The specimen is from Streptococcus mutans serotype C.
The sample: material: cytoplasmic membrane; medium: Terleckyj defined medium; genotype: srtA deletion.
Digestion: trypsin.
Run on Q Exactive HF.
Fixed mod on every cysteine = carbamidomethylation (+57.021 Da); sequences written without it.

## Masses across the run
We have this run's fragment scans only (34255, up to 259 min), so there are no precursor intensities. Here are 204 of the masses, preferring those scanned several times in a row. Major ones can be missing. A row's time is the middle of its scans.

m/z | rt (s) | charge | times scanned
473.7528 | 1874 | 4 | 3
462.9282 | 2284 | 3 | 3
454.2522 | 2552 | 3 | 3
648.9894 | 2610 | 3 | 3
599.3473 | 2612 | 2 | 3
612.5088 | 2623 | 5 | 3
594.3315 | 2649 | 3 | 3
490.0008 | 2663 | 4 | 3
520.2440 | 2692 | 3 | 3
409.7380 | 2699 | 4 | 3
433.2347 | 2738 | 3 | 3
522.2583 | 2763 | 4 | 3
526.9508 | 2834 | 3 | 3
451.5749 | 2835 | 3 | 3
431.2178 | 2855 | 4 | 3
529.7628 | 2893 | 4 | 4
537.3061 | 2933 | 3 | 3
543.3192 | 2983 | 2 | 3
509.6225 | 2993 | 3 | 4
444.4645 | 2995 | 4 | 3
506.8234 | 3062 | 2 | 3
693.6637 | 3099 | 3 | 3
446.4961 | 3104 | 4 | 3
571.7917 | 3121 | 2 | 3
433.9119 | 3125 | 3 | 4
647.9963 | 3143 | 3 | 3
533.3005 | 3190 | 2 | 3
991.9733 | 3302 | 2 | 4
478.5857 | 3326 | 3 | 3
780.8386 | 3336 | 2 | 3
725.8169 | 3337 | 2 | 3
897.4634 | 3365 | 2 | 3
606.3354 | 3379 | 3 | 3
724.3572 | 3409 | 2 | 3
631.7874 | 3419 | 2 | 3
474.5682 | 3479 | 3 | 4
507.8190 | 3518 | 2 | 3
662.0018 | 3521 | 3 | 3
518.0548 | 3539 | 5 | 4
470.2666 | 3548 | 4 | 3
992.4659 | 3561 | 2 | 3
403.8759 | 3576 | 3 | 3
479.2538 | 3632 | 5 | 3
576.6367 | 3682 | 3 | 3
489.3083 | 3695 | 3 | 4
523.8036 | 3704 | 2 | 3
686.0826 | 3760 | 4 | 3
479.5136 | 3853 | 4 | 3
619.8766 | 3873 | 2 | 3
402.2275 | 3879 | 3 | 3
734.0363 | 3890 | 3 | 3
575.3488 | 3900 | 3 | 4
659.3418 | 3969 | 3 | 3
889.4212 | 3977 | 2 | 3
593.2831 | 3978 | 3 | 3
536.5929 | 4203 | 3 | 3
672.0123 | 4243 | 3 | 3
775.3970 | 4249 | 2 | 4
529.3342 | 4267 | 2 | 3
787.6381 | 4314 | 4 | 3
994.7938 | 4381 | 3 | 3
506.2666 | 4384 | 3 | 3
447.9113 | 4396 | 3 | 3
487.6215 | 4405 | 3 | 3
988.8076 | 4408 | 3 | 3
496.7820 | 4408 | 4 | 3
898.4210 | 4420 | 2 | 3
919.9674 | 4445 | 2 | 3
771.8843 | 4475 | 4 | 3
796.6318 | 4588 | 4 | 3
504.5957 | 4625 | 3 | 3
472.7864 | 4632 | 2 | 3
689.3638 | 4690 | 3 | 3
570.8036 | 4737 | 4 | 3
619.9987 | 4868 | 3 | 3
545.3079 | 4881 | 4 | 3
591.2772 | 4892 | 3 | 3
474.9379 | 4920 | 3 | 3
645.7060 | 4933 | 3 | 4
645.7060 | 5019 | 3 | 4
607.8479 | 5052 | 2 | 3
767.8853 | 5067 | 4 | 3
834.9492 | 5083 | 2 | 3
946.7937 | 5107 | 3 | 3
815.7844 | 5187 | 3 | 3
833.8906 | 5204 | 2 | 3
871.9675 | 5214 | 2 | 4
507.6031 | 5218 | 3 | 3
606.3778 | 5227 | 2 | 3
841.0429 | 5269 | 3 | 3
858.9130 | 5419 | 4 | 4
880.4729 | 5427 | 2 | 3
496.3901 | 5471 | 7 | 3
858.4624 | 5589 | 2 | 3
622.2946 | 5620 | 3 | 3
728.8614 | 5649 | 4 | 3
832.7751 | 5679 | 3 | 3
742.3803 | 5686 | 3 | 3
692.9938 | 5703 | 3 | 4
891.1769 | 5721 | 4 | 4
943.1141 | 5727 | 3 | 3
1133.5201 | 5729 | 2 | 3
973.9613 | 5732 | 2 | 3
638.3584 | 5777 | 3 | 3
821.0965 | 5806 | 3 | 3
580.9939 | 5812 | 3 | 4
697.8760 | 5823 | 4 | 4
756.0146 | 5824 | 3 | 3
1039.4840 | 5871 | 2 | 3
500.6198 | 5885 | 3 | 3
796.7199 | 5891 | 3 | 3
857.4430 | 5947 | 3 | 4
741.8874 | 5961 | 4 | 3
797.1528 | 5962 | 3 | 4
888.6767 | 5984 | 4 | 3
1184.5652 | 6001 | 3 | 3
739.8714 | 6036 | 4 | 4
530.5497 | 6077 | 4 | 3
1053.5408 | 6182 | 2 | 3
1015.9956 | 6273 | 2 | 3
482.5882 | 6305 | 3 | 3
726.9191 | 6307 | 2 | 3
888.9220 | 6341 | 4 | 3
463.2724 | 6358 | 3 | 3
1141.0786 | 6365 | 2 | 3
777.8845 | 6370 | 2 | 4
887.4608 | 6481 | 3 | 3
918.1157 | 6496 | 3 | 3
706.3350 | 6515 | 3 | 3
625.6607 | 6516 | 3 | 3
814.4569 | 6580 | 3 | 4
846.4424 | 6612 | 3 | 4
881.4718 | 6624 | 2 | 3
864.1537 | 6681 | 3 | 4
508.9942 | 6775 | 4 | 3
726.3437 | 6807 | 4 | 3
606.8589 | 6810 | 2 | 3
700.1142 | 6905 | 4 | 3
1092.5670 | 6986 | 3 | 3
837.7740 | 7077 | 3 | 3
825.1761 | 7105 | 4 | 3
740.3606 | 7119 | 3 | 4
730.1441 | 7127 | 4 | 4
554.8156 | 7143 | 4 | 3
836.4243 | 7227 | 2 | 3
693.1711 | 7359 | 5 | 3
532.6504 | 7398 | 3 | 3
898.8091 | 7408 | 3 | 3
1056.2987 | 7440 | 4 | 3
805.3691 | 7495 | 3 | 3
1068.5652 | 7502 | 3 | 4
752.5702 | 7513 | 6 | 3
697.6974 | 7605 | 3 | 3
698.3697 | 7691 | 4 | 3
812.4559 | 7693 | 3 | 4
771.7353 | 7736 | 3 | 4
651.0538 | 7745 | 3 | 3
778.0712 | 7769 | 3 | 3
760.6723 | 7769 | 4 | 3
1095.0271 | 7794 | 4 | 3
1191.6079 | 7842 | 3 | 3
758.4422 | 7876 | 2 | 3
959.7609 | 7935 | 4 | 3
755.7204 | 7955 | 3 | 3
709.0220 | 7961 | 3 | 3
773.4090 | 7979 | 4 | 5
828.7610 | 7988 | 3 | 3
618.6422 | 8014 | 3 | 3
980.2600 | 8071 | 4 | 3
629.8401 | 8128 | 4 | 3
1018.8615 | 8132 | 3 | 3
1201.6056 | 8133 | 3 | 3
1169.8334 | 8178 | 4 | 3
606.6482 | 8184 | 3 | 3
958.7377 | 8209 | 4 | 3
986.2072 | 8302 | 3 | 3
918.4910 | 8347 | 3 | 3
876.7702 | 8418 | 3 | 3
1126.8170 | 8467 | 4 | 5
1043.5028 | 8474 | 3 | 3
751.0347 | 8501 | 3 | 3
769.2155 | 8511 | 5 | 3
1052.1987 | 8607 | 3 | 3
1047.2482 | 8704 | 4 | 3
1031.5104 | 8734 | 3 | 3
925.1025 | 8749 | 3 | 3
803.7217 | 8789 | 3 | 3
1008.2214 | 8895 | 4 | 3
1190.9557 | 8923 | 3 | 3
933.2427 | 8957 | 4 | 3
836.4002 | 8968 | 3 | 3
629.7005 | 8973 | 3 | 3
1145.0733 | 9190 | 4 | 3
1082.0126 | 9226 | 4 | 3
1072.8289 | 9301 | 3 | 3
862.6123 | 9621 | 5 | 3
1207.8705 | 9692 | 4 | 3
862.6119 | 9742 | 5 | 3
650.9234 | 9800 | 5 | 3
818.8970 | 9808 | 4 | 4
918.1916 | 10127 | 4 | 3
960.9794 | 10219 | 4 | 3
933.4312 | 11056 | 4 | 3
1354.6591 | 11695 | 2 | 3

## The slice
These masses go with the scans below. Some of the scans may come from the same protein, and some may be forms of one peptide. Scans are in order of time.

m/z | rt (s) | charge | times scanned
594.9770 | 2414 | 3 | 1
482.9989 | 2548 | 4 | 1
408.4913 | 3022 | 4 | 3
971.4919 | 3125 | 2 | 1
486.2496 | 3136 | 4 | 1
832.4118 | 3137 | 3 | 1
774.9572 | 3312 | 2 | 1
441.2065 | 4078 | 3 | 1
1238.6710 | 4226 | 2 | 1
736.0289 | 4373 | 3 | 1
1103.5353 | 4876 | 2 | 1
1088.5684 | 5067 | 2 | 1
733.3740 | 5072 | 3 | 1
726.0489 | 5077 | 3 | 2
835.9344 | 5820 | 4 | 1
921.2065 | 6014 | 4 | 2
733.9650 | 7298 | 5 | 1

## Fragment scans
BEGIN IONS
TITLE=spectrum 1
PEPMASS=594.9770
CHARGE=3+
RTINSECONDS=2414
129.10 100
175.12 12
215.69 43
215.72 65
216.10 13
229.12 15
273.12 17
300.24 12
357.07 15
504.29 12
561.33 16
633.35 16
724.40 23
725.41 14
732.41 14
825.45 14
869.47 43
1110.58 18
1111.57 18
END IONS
Peptide candidates:
1) SQGVEIGDKHVEVMVR - high
Peak labels: 175.12 -> y1; 216.10 -> b2; 273.12 -> b3; 504.29 -> y4; 633.35 -> y5; 732.41 -> y6; 869.47 -> y7
Likely also present: KVEVSKDGLTYTATLR, 3+, precursor 594.33. Ions: 561.33 -> y5; 724.40 -> y6; 825.45 -> y7; 1110.58 -> y10

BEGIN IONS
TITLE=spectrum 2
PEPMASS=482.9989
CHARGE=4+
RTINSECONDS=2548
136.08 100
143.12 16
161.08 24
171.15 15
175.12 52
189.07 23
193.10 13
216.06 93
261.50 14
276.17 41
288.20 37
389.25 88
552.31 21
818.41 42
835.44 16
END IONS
Peptide candidates:
1) KGMTDTALKTADSGYLTR - high
Peak labels: 136.08 -> imm. Y; 161.08 -> int(GM-CO); 175.12 -> y1; 189.07 -> int(GM); 276.17 -> y2; 389.25 -> y3; 818.41 -> b8

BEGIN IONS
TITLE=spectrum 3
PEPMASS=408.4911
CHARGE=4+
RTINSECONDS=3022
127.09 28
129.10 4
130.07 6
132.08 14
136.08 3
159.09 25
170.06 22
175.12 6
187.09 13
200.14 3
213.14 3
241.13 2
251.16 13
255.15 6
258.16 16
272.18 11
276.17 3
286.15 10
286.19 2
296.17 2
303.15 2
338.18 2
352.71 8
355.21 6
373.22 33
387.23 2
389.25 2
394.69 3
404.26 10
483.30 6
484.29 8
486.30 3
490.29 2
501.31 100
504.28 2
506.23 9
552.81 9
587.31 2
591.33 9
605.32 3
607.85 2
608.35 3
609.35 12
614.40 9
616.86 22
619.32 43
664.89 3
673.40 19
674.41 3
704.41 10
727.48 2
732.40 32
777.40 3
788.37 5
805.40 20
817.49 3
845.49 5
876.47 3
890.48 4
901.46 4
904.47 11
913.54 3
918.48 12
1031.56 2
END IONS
Peptide candidates: no peptide assigned

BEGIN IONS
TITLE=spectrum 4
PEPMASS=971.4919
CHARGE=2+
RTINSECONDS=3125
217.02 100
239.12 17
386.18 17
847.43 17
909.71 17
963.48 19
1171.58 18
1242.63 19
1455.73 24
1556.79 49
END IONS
Peptide candidates:
1) TFHTGGVASNADITQGLPR - high
Peak labels: 386.18 -> b3; 847.43 -> y17++; 1171.58 -> y11; 1242.63 -> y12; 1455.73 -> y15; 1556.79 -> y16

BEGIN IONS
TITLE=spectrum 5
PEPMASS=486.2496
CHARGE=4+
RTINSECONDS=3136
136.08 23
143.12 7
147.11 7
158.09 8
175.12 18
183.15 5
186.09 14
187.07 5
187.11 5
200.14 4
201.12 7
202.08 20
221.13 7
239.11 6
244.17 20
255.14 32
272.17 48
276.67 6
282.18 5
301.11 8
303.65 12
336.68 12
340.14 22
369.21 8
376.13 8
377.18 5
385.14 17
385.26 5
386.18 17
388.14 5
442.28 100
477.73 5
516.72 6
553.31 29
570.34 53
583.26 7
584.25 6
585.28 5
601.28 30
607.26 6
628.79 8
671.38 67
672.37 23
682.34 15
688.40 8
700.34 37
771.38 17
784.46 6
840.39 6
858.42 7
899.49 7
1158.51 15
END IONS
Peptide candidates:
1) TFHTGGVASNADITQGLPR - very high
Peak labels: 158.09 -> y1-NH3; 175.12 -> y1; 186.09 -> int(NA); 187.07 -> int(AD); 202.08 -> int(SN); 221.13 -> a2; 239.11 -> int(HT); 255.14 -> y2-NH3; 272.17 -> y2; 301.11 -> int(NAD); 377.18 -> b8-H2O++; 385.26 -> y3; 386.18 -> b3; 388.14 -> int(SNAD); 442.28 -> y4; 477.73 -> b10-H2O++; 553.31 -> y5-NH3; 570.34 -> y5; 583.26 -> b6-H2O; 601.28 -> b6; 671.38 -> y6; 682.34 -> b7-H2O; 700.34 -> b7; 771.38 -> b8; 784.46 -> y7; 840.39 -> b9-H2O; 858.42 -> b9; 899.49 -> y8; 1158.51 -> b12

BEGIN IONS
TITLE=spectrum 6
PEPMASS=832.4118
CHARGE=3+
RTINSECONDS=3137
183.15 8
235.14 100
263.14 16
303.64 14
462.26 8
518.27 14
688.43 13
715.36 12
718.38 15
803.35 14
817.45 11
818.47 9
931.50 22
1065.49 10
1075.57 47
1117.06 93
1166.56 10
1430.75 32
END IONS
Peptide candidates:
1) SQAHTFSSAGSPLYQNVTVGGQTR with an M+2 precursor - low
Peak labels: 518.27 -> y5; 718.38 -> y7; 817.45 -> y8; 931.50 -> y9

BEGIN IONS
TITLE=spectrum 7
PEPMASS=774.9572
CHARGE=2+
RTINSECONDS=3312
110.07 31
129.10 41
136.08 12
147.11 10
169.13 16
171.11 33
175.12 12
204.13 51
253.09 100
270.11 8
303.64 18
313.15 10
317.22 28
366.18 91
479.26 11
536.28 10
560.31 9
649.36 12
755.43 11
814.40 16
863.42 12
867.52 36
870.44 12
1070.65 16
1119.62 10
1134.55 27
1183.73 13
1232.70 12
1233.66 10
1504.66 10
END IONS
Peptide candidates:
1) DHLLGLKENVIIGK - very high
Peak labels: 110.07 -> imm. H; 129.10 -> y1-H2O; 147.11 -> y1; 171.11 -> int(LG); 204.13 -> y2; 253.09 -> b2; 317.22 -> y3; 366.18 -> b3; 479.26 -> b4; 536.28 -> b5; 560.31 -> b10++; 649.36 -> b6; 755.43 -> y7-NH3; 1070.65 -> y10; 1119.62 -> b10; 1183.73 -> y11; 1232.70 -> b11

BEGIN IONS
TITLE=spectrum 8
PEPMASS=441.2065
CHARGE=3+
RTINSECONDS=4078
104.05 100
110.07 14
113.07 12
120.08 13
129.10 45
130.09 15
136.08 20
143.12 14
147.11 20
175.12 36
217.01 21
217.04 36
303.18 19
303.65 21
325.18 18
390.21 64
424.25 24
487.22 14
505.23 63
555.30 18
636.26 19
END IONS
Peptide candidates:
1) NPIVMMMDSGAR - very high
Peak labels: 104.05 -> imm. M; 175.12 -> y1; 303.18 -> y3; 325.18 -> b3; 390.21 -> y4; 424.25 -> b4; 487.22 -> y5-H2O; 505.23 -> y5; 555.30 -> b5

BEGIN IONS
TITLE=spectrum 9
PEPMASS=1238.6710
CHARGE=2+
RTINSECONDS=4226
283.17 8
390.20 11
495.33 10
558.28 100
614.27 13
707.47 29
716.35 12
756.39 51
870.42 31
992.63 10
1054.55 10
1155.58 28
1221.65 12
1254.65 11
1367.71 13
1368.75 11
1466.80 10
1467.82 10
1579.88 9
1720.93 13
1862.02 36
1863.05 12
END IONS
Peptide candidates: unidentified

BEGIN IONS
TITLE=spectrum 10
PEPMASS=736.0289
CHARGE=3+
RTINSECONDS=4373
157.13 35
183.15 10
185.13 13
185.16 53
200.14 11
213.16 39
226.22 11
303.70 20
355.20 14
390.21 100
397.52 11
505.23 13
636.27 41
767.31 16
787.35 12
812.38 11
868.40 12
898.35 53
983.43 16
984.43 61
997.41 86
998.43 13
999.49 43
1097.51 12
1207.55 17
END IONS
Peptide candidates:
1) LVETQDAKNPIVMMMDSGAR - high
Peak labels: 185.16 -> a2; 200.14 -> int(AK); 213.16 -> b2; 390.21 -> y4; 505.23 -> y5; 636.27 -> y6; 767.31 -> y7; 898.35 -> y8; 997.41 -> y9; 999.49 -> b9; 1207.55 -> y11

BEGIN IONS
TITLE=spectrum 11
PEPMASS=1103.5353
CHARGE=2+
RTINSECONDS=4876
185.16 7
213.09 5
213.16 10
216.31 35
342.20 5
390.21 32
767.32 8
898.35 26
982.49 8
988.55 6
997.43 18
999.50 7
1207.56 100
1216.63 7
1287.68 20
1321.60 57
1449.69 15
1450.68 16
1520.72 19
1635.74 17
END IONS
Same neutral mass as scan 10, at another charge, but 8 min later. Shared peaks include scan 10's b2, b9, y4, y7, y8, y9 and y11.
Peptide candidates:
1) LVETQDAKNPIVMMMDSGAR - very high
Peak labels: 185.16 -> a2; 213.16 -> b2; 342.20 -> b3; 390.21 -> y4; 767.32 -> y7; 898.35 -> y8; 982.49 -> b9-NH3; 997.43 -> y9; 999.50 -> b9; 1207.56 -> y11; 1321.60 -> y12; 1449.69 -> y13; 1450.68 -> y13 iso1; 1520.72 -> y14; 1635.74 -> y15

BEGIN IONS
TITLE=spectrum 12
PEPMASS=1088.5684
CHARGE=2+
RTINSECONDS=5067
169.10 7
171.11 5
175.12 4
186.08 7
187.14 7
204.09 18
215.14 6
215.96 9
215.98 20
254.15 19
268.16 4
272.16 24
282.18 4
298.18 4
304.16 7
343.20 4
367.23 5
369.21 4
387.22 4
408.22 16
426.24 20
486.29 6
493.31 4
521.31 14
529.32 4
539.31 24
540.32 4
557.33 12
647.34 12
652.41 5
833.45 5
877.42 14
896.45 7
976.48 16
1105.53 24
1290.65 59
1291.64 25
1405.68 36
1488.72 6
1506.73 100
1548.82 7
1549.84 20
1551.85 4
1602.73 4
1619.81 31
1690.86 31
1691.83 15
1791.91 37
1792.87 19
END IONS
Peptide candidates:
1) GLTITAITDGKEVTETLEER - very high
Peak labels: 171.11 -> b2; 175.12 -> y1; 187.14 -> int(LT-CO); 215.14 -> int(LT); 254.15 -> b3-H2O; 272.16 -> b3; 304.16 -> y2; 367.23 -> b4-H2O; 387.22 -> int(TITA); 486.29 -> b5; 539.31 -> b6-H2O; 557.33 -> b6; 647.34 -> y5; 652.41 -> b7-H2O; 877.42 -> y7; 896.45 -> y16++; 976.48 -> y8; 1105.53 -> y9; 1290.65 -> y11; 1405.68 -> y12; 1488.72 -> y13-H2O; 1506.73 -> y13; 1619.81 -> y14; 1690.86 -> y15; 1791.91 -> y16

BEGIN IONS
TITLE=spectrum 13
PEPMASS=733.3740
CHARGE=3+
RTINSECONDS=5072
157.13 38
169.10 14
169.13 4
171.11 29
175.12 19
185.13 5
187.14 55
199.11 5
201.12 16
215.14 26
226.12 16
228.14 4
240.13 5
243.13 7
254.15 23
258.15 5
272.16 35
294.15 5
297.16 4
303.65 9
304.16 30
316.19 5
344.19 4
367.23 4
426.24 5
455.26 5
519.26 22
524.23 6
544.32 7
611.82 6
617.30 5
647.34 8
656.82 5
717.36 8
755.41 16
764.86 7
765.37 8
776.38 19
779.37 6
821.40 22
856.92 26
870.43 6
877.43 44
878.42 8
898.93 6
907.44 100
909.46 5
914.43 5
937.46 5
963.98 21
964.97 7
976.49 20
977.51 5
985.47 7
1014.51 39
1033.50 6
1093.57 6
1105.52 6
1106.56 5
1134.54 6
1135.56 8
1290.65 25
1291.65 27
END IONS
Against scan 12, the neutral mass is about 21.98 Da heavier. Recurring here: scan 12's b3, y1, y2, y5, y7, y8, y9 and y11. Moved by the same mass, divided by the ion's charge: scan 12's y16++ to 907.44.
Peptide candidates:
1) GLTITAITDGKEVTETLEER, carrying a sodium ion in place of a proton (+21.982 Da) at an undetermined site - high
Peak labels: 157.13 -> int(AI-CO); 171.11 -> b2; 175.12 -> y1; 185.13 -> int(AI); 187.14 -> int(LT-CO); 201.12 -> int(VT); 215.14 -> int(LT); 240.13 -> int(KE-H2O); 243.13 -> int(LE); 254.15 -> b3-H2O; 258.15 -> int(KE); 272.16 -> b3; 304.16 -> y2; 367.23 -> b4-H2O; 611.82 -> b12++; 647.34 -> y5; 764.86 -> y13++; 776.38 -> y6; 821.40 -> y14++; 856.92 -> y15++; 877.43 -> y7; 898.93 -> y16-NH3++; 907.44 -> y16++; 963.98 -> y17++; 976.49 -> y8; 1014.51 -> y18++; 1093.57 -> b11; 1105.52 -> y9; 1290.65 -> y11; 1291.65 -> y11 iso1

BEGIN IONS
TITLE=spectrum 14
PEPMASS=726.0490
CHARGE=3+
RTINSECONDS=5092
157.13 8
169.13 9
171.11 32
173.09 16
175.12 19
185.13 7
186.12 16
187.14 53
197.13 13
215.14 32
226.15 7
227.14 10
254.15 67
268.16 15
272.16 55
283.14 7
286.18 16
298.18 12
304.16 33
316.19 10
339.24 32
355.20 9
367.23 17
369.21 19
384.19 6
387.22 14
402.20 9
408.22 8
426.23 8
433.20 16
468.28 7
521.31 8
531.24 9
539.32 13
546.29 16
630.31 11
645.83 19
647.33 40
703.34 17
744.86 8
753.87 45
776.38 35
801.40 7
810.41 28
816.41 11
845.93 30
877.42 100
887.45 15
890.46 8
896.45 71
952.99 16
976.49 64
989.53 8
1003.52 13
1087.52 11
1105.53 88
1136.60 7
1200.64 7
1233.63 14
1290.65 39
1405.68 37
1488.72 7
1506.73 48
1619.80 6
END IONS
The same neutral mass as scan 12, in a different charge state and at about the same time. Shared peaks include scan 12's y7, y8, y9, y11, y12, y13, y14 and y16++.
Peptide candidates:
1) GLTITAITDGKEVTETLEER - very high
Peak labels: 157.13 -> int(AI-CO); 171.11 -> b2; 173.09 -> int(TA); 175.12 -> y1; 185.13 -> int(AI); 186.12 -> int(GK); 187.14 -> int(LT-CO); 197.13 -> int(LT-H2O); 215.14 -> int(LT); 254.15 -> b3-H2O; 268.16 -> int(ITA-H2O); 272.16 -> b3; 286.18 -> int(ITA); 298.18 -> int(TIT-H2O); 304.16 -> y2; 316.19 -> int(TIT); 367.23 -> b4-H2O; 387.22 -> int(TITA); 402.20 -> int(TDGK); 433.20 -> y3; 468.28 -> b5-H2O; 539.32 -> b6-H2O; 546.29 -> y4; 630.31 -> y5-NH3; 645.83 -> y11++; 647.33 -> y5; 703.34 -> y12++; 744.86 -> y13-H2O++; 753.87 -> y13++; 776.38 -> y6; 801.40 -> y14-H2O++; 810.41 -> y14++; 845.93 -> y15++; 877.42 -> y7; 887.45 -> y16-H2O++; 896.45 -> y16++; 952.99 -> y17++; 976.49 -> y8; 1003.52 -> y18++; 1087.52 -> y9-H2O; 1105.53 -> y9; 1200.64 -> b12; 1233.63 -> y10; 1290.65 -> y11; 1405.68 -> y12; 1488.72 -> y13-H2O; 1506.73 -> y13; 1619.80 -> y14

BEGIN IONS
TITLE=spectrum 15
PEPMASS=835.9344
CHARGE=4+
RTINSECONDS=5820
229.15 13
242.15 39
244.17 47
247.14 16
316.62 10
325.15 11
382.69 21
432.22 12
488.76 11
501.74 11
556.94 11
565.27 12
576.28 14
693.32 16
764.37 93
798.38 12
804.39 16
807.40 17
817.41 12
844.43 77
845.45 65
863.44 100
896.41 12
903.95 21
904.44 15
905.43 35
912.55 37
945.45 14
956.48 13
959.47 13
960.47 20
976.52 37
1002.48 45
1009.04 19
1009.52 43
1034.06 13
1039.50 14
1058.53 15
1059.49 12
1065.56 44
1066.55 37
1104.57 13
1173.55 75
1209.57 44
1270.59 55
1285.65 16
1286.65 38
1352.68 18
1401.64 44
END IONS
Peptide candidates: not identified

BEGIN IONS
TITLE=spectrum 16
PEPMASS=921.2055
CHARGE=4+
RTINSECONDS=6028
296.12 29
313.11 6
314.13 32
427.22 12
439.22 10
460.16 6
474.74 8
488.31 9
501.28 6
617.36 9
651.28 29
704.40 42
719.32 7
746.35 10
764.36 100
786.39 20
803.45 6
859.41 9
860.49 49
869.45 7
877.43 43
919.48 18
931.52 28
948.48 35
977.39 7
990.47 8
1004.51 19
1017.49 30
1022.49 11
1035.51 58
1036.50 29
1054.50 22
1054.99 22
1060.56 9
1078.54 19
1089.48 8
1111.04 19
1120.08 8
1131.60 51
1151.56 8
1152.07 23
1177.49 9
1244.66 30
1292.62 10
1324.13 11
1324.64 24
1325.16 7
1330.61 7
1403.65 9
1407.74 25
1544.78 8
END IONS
Peptide candidates:
1) HPETGEIIASPDTLITEDM(+15.99)AHYIAEAGVSEVTIR - very high
Peak labels: 296.12 -> int(PDT-H2O); 314.13 -> int(PDT); 427.22 -> int(PDTL); 439.22 -> b8++; 474.74 -> b9++; 488.31 -> y4; 617.36 -> y5; 651.28 -> b6; 704.40 -> y6; 746.35 -> b7-H2O; 764.36 -> b7; 803.45 -> y7; 859.41 -> b8-H2O; 860.49 -> y8; 877.43 -> b8; 931.52 -> y9; 948.48 -> b9; 1017.49 -> b10-H2O; 1022.49 -> b29+++; 1035.51 -> b10; 1054.50 -> y19++; 1060.56 -> y10; 1111.04 -> y20++; 1131.60 -> y11; 1244.66 -> y12; 1324.13 -> y24++; 1324.64 -> y24++ iso1; 1330.61 -> b13-H2O; 1407.74 -> y13; 1544.78 -> y14

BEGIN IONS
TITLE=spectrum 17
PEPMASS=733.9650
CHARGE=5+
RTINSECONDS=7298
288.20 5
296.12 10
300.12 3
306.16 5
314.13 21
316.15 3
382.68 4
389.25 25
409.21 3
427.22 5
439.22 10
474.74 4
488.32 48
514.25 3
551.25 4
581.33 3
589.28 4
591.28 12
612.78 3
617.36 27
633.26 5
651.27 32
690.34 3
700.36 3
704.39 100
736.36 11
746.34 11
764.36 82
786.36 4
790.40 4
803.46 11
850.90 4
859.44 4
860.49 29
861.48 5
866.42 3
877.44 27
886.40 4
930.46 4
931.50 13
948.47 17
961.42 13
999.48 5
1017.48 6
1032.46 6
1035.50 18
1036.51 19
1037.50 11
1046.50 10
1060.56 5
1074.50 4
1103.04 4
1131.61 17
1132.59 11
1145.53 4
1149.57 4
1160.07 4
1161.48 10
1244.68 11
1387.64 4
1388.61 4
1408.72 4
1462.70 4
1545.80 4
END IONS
Against scan 16, the neutral mass is about 16.00 Da lighter. The peaks in common include scan 16's y4, y5, y6, y7, y8, y10, y11 and y12. Shifted by that mass, divided by the ion's charge: scan 16's y19++ to 1046.50, y20++ to 1103.04.
Peptide candidates:
1) HPETGEIIASPDTLITEDMAHYIAEAGVSEVTIR - very high
Peak labels: 288.20 -> y2; 296.12 -> int(PDT-H2O); 300.12 -> int(SPD); 314.13 -> int(PDT); 316.15 -> int(VSE); 382.68 -> b7++; 389.25 -> y3; 427.22 -> int(PDTL); 439.22 -> b8++; 474.74 -> b9++; 488.32 -> y4; 617.36 -> y5; 633.26 -> b6-H2O; 651.27 -> b6; 704.39 -> y6; 736.36 -> a7; 746.34 -> b7-H2O; 764.36 -> b7; 803.46 -> y7; 859.44 -> b8-H2O; 860.49 -> y8; 877.44 -> b8; 930.46 -> y26+++; 948.47 -> b9; 1017.48 -> b10-H2O; 1035.50 -> b10; 1036.51 -> b10 iso1; 1037.50 -> y19-H2O++; 1046.50 -> y19++; 1060.56 -> y10; 1103.04 -> y20++; 1131.61 -> y11; 1244.68 -> y12

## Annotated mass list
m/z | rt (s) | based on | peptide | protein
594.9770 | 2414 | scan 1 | SQGVEIGDKHVEVMVR | rpoC
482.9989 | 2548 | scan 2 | KGMTDTALKTADSGYLTR | rpoC
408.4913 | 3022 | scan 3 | not assigned | -
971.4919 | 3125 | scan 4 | TFHTGGVASNADITQGLPR | rpoC
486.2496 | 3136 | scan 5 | TFHTGGVASNADITQGLPR | rpoC
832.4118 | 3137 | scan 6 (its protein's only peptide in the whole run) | SQAHTFSSAGSPLYQNVTVGGQTR with an M+2 precursor (uncertain) | Glycyl radical protein (A0AAX1JZT5), if the peptide is right (rests on one peptide)
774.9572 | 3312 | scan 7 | DHLLGLKENVIIGK | rpoC
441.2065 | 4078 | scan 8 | NPIVMMMDSGAR | rpoC
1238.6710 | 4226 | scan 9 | not assigned | -
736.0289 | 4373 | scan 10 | LVETQDAKNPIVMMMDSGAR | rpoC
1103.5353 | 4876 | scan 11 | LVETQDAKNPIVMMMDSGAR | rpoC
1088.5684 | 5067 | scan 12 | GLTITAITDGKEVTETLEER | rpoC
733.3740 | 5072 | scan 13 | GLTITAITDGKEVTETLEER with a sodium ion in place of a proton (+21.982 Da); the site is not settled | rpoC
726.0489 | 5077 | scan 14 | GLTITAITDGKEVTETLEER | rpoC
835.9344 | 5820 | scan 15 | not assigned | -
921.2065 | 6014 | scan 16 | HPETGEIIASPDTLITEDM(+15.99)AHYIAEAGVSEVTIR | rpoC
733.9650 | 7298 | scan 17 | HPETGEIIASPDTLITEDMAHYIAEAGVSEVTIR | rpoC

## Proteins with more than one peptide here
- Scans 1, 2, 4, 5, 7, 8, 10, 11, 12, 13, 14, 16 and 17: 8 peptides of DNA-directed RNA polymerase subunit beta' (rpoC, Q8DS47). These scans cover residues 717-736, 786-803, 824-843, 855-888, 939-957, 1060-1075 and 1159-1172 of its 1209 residues.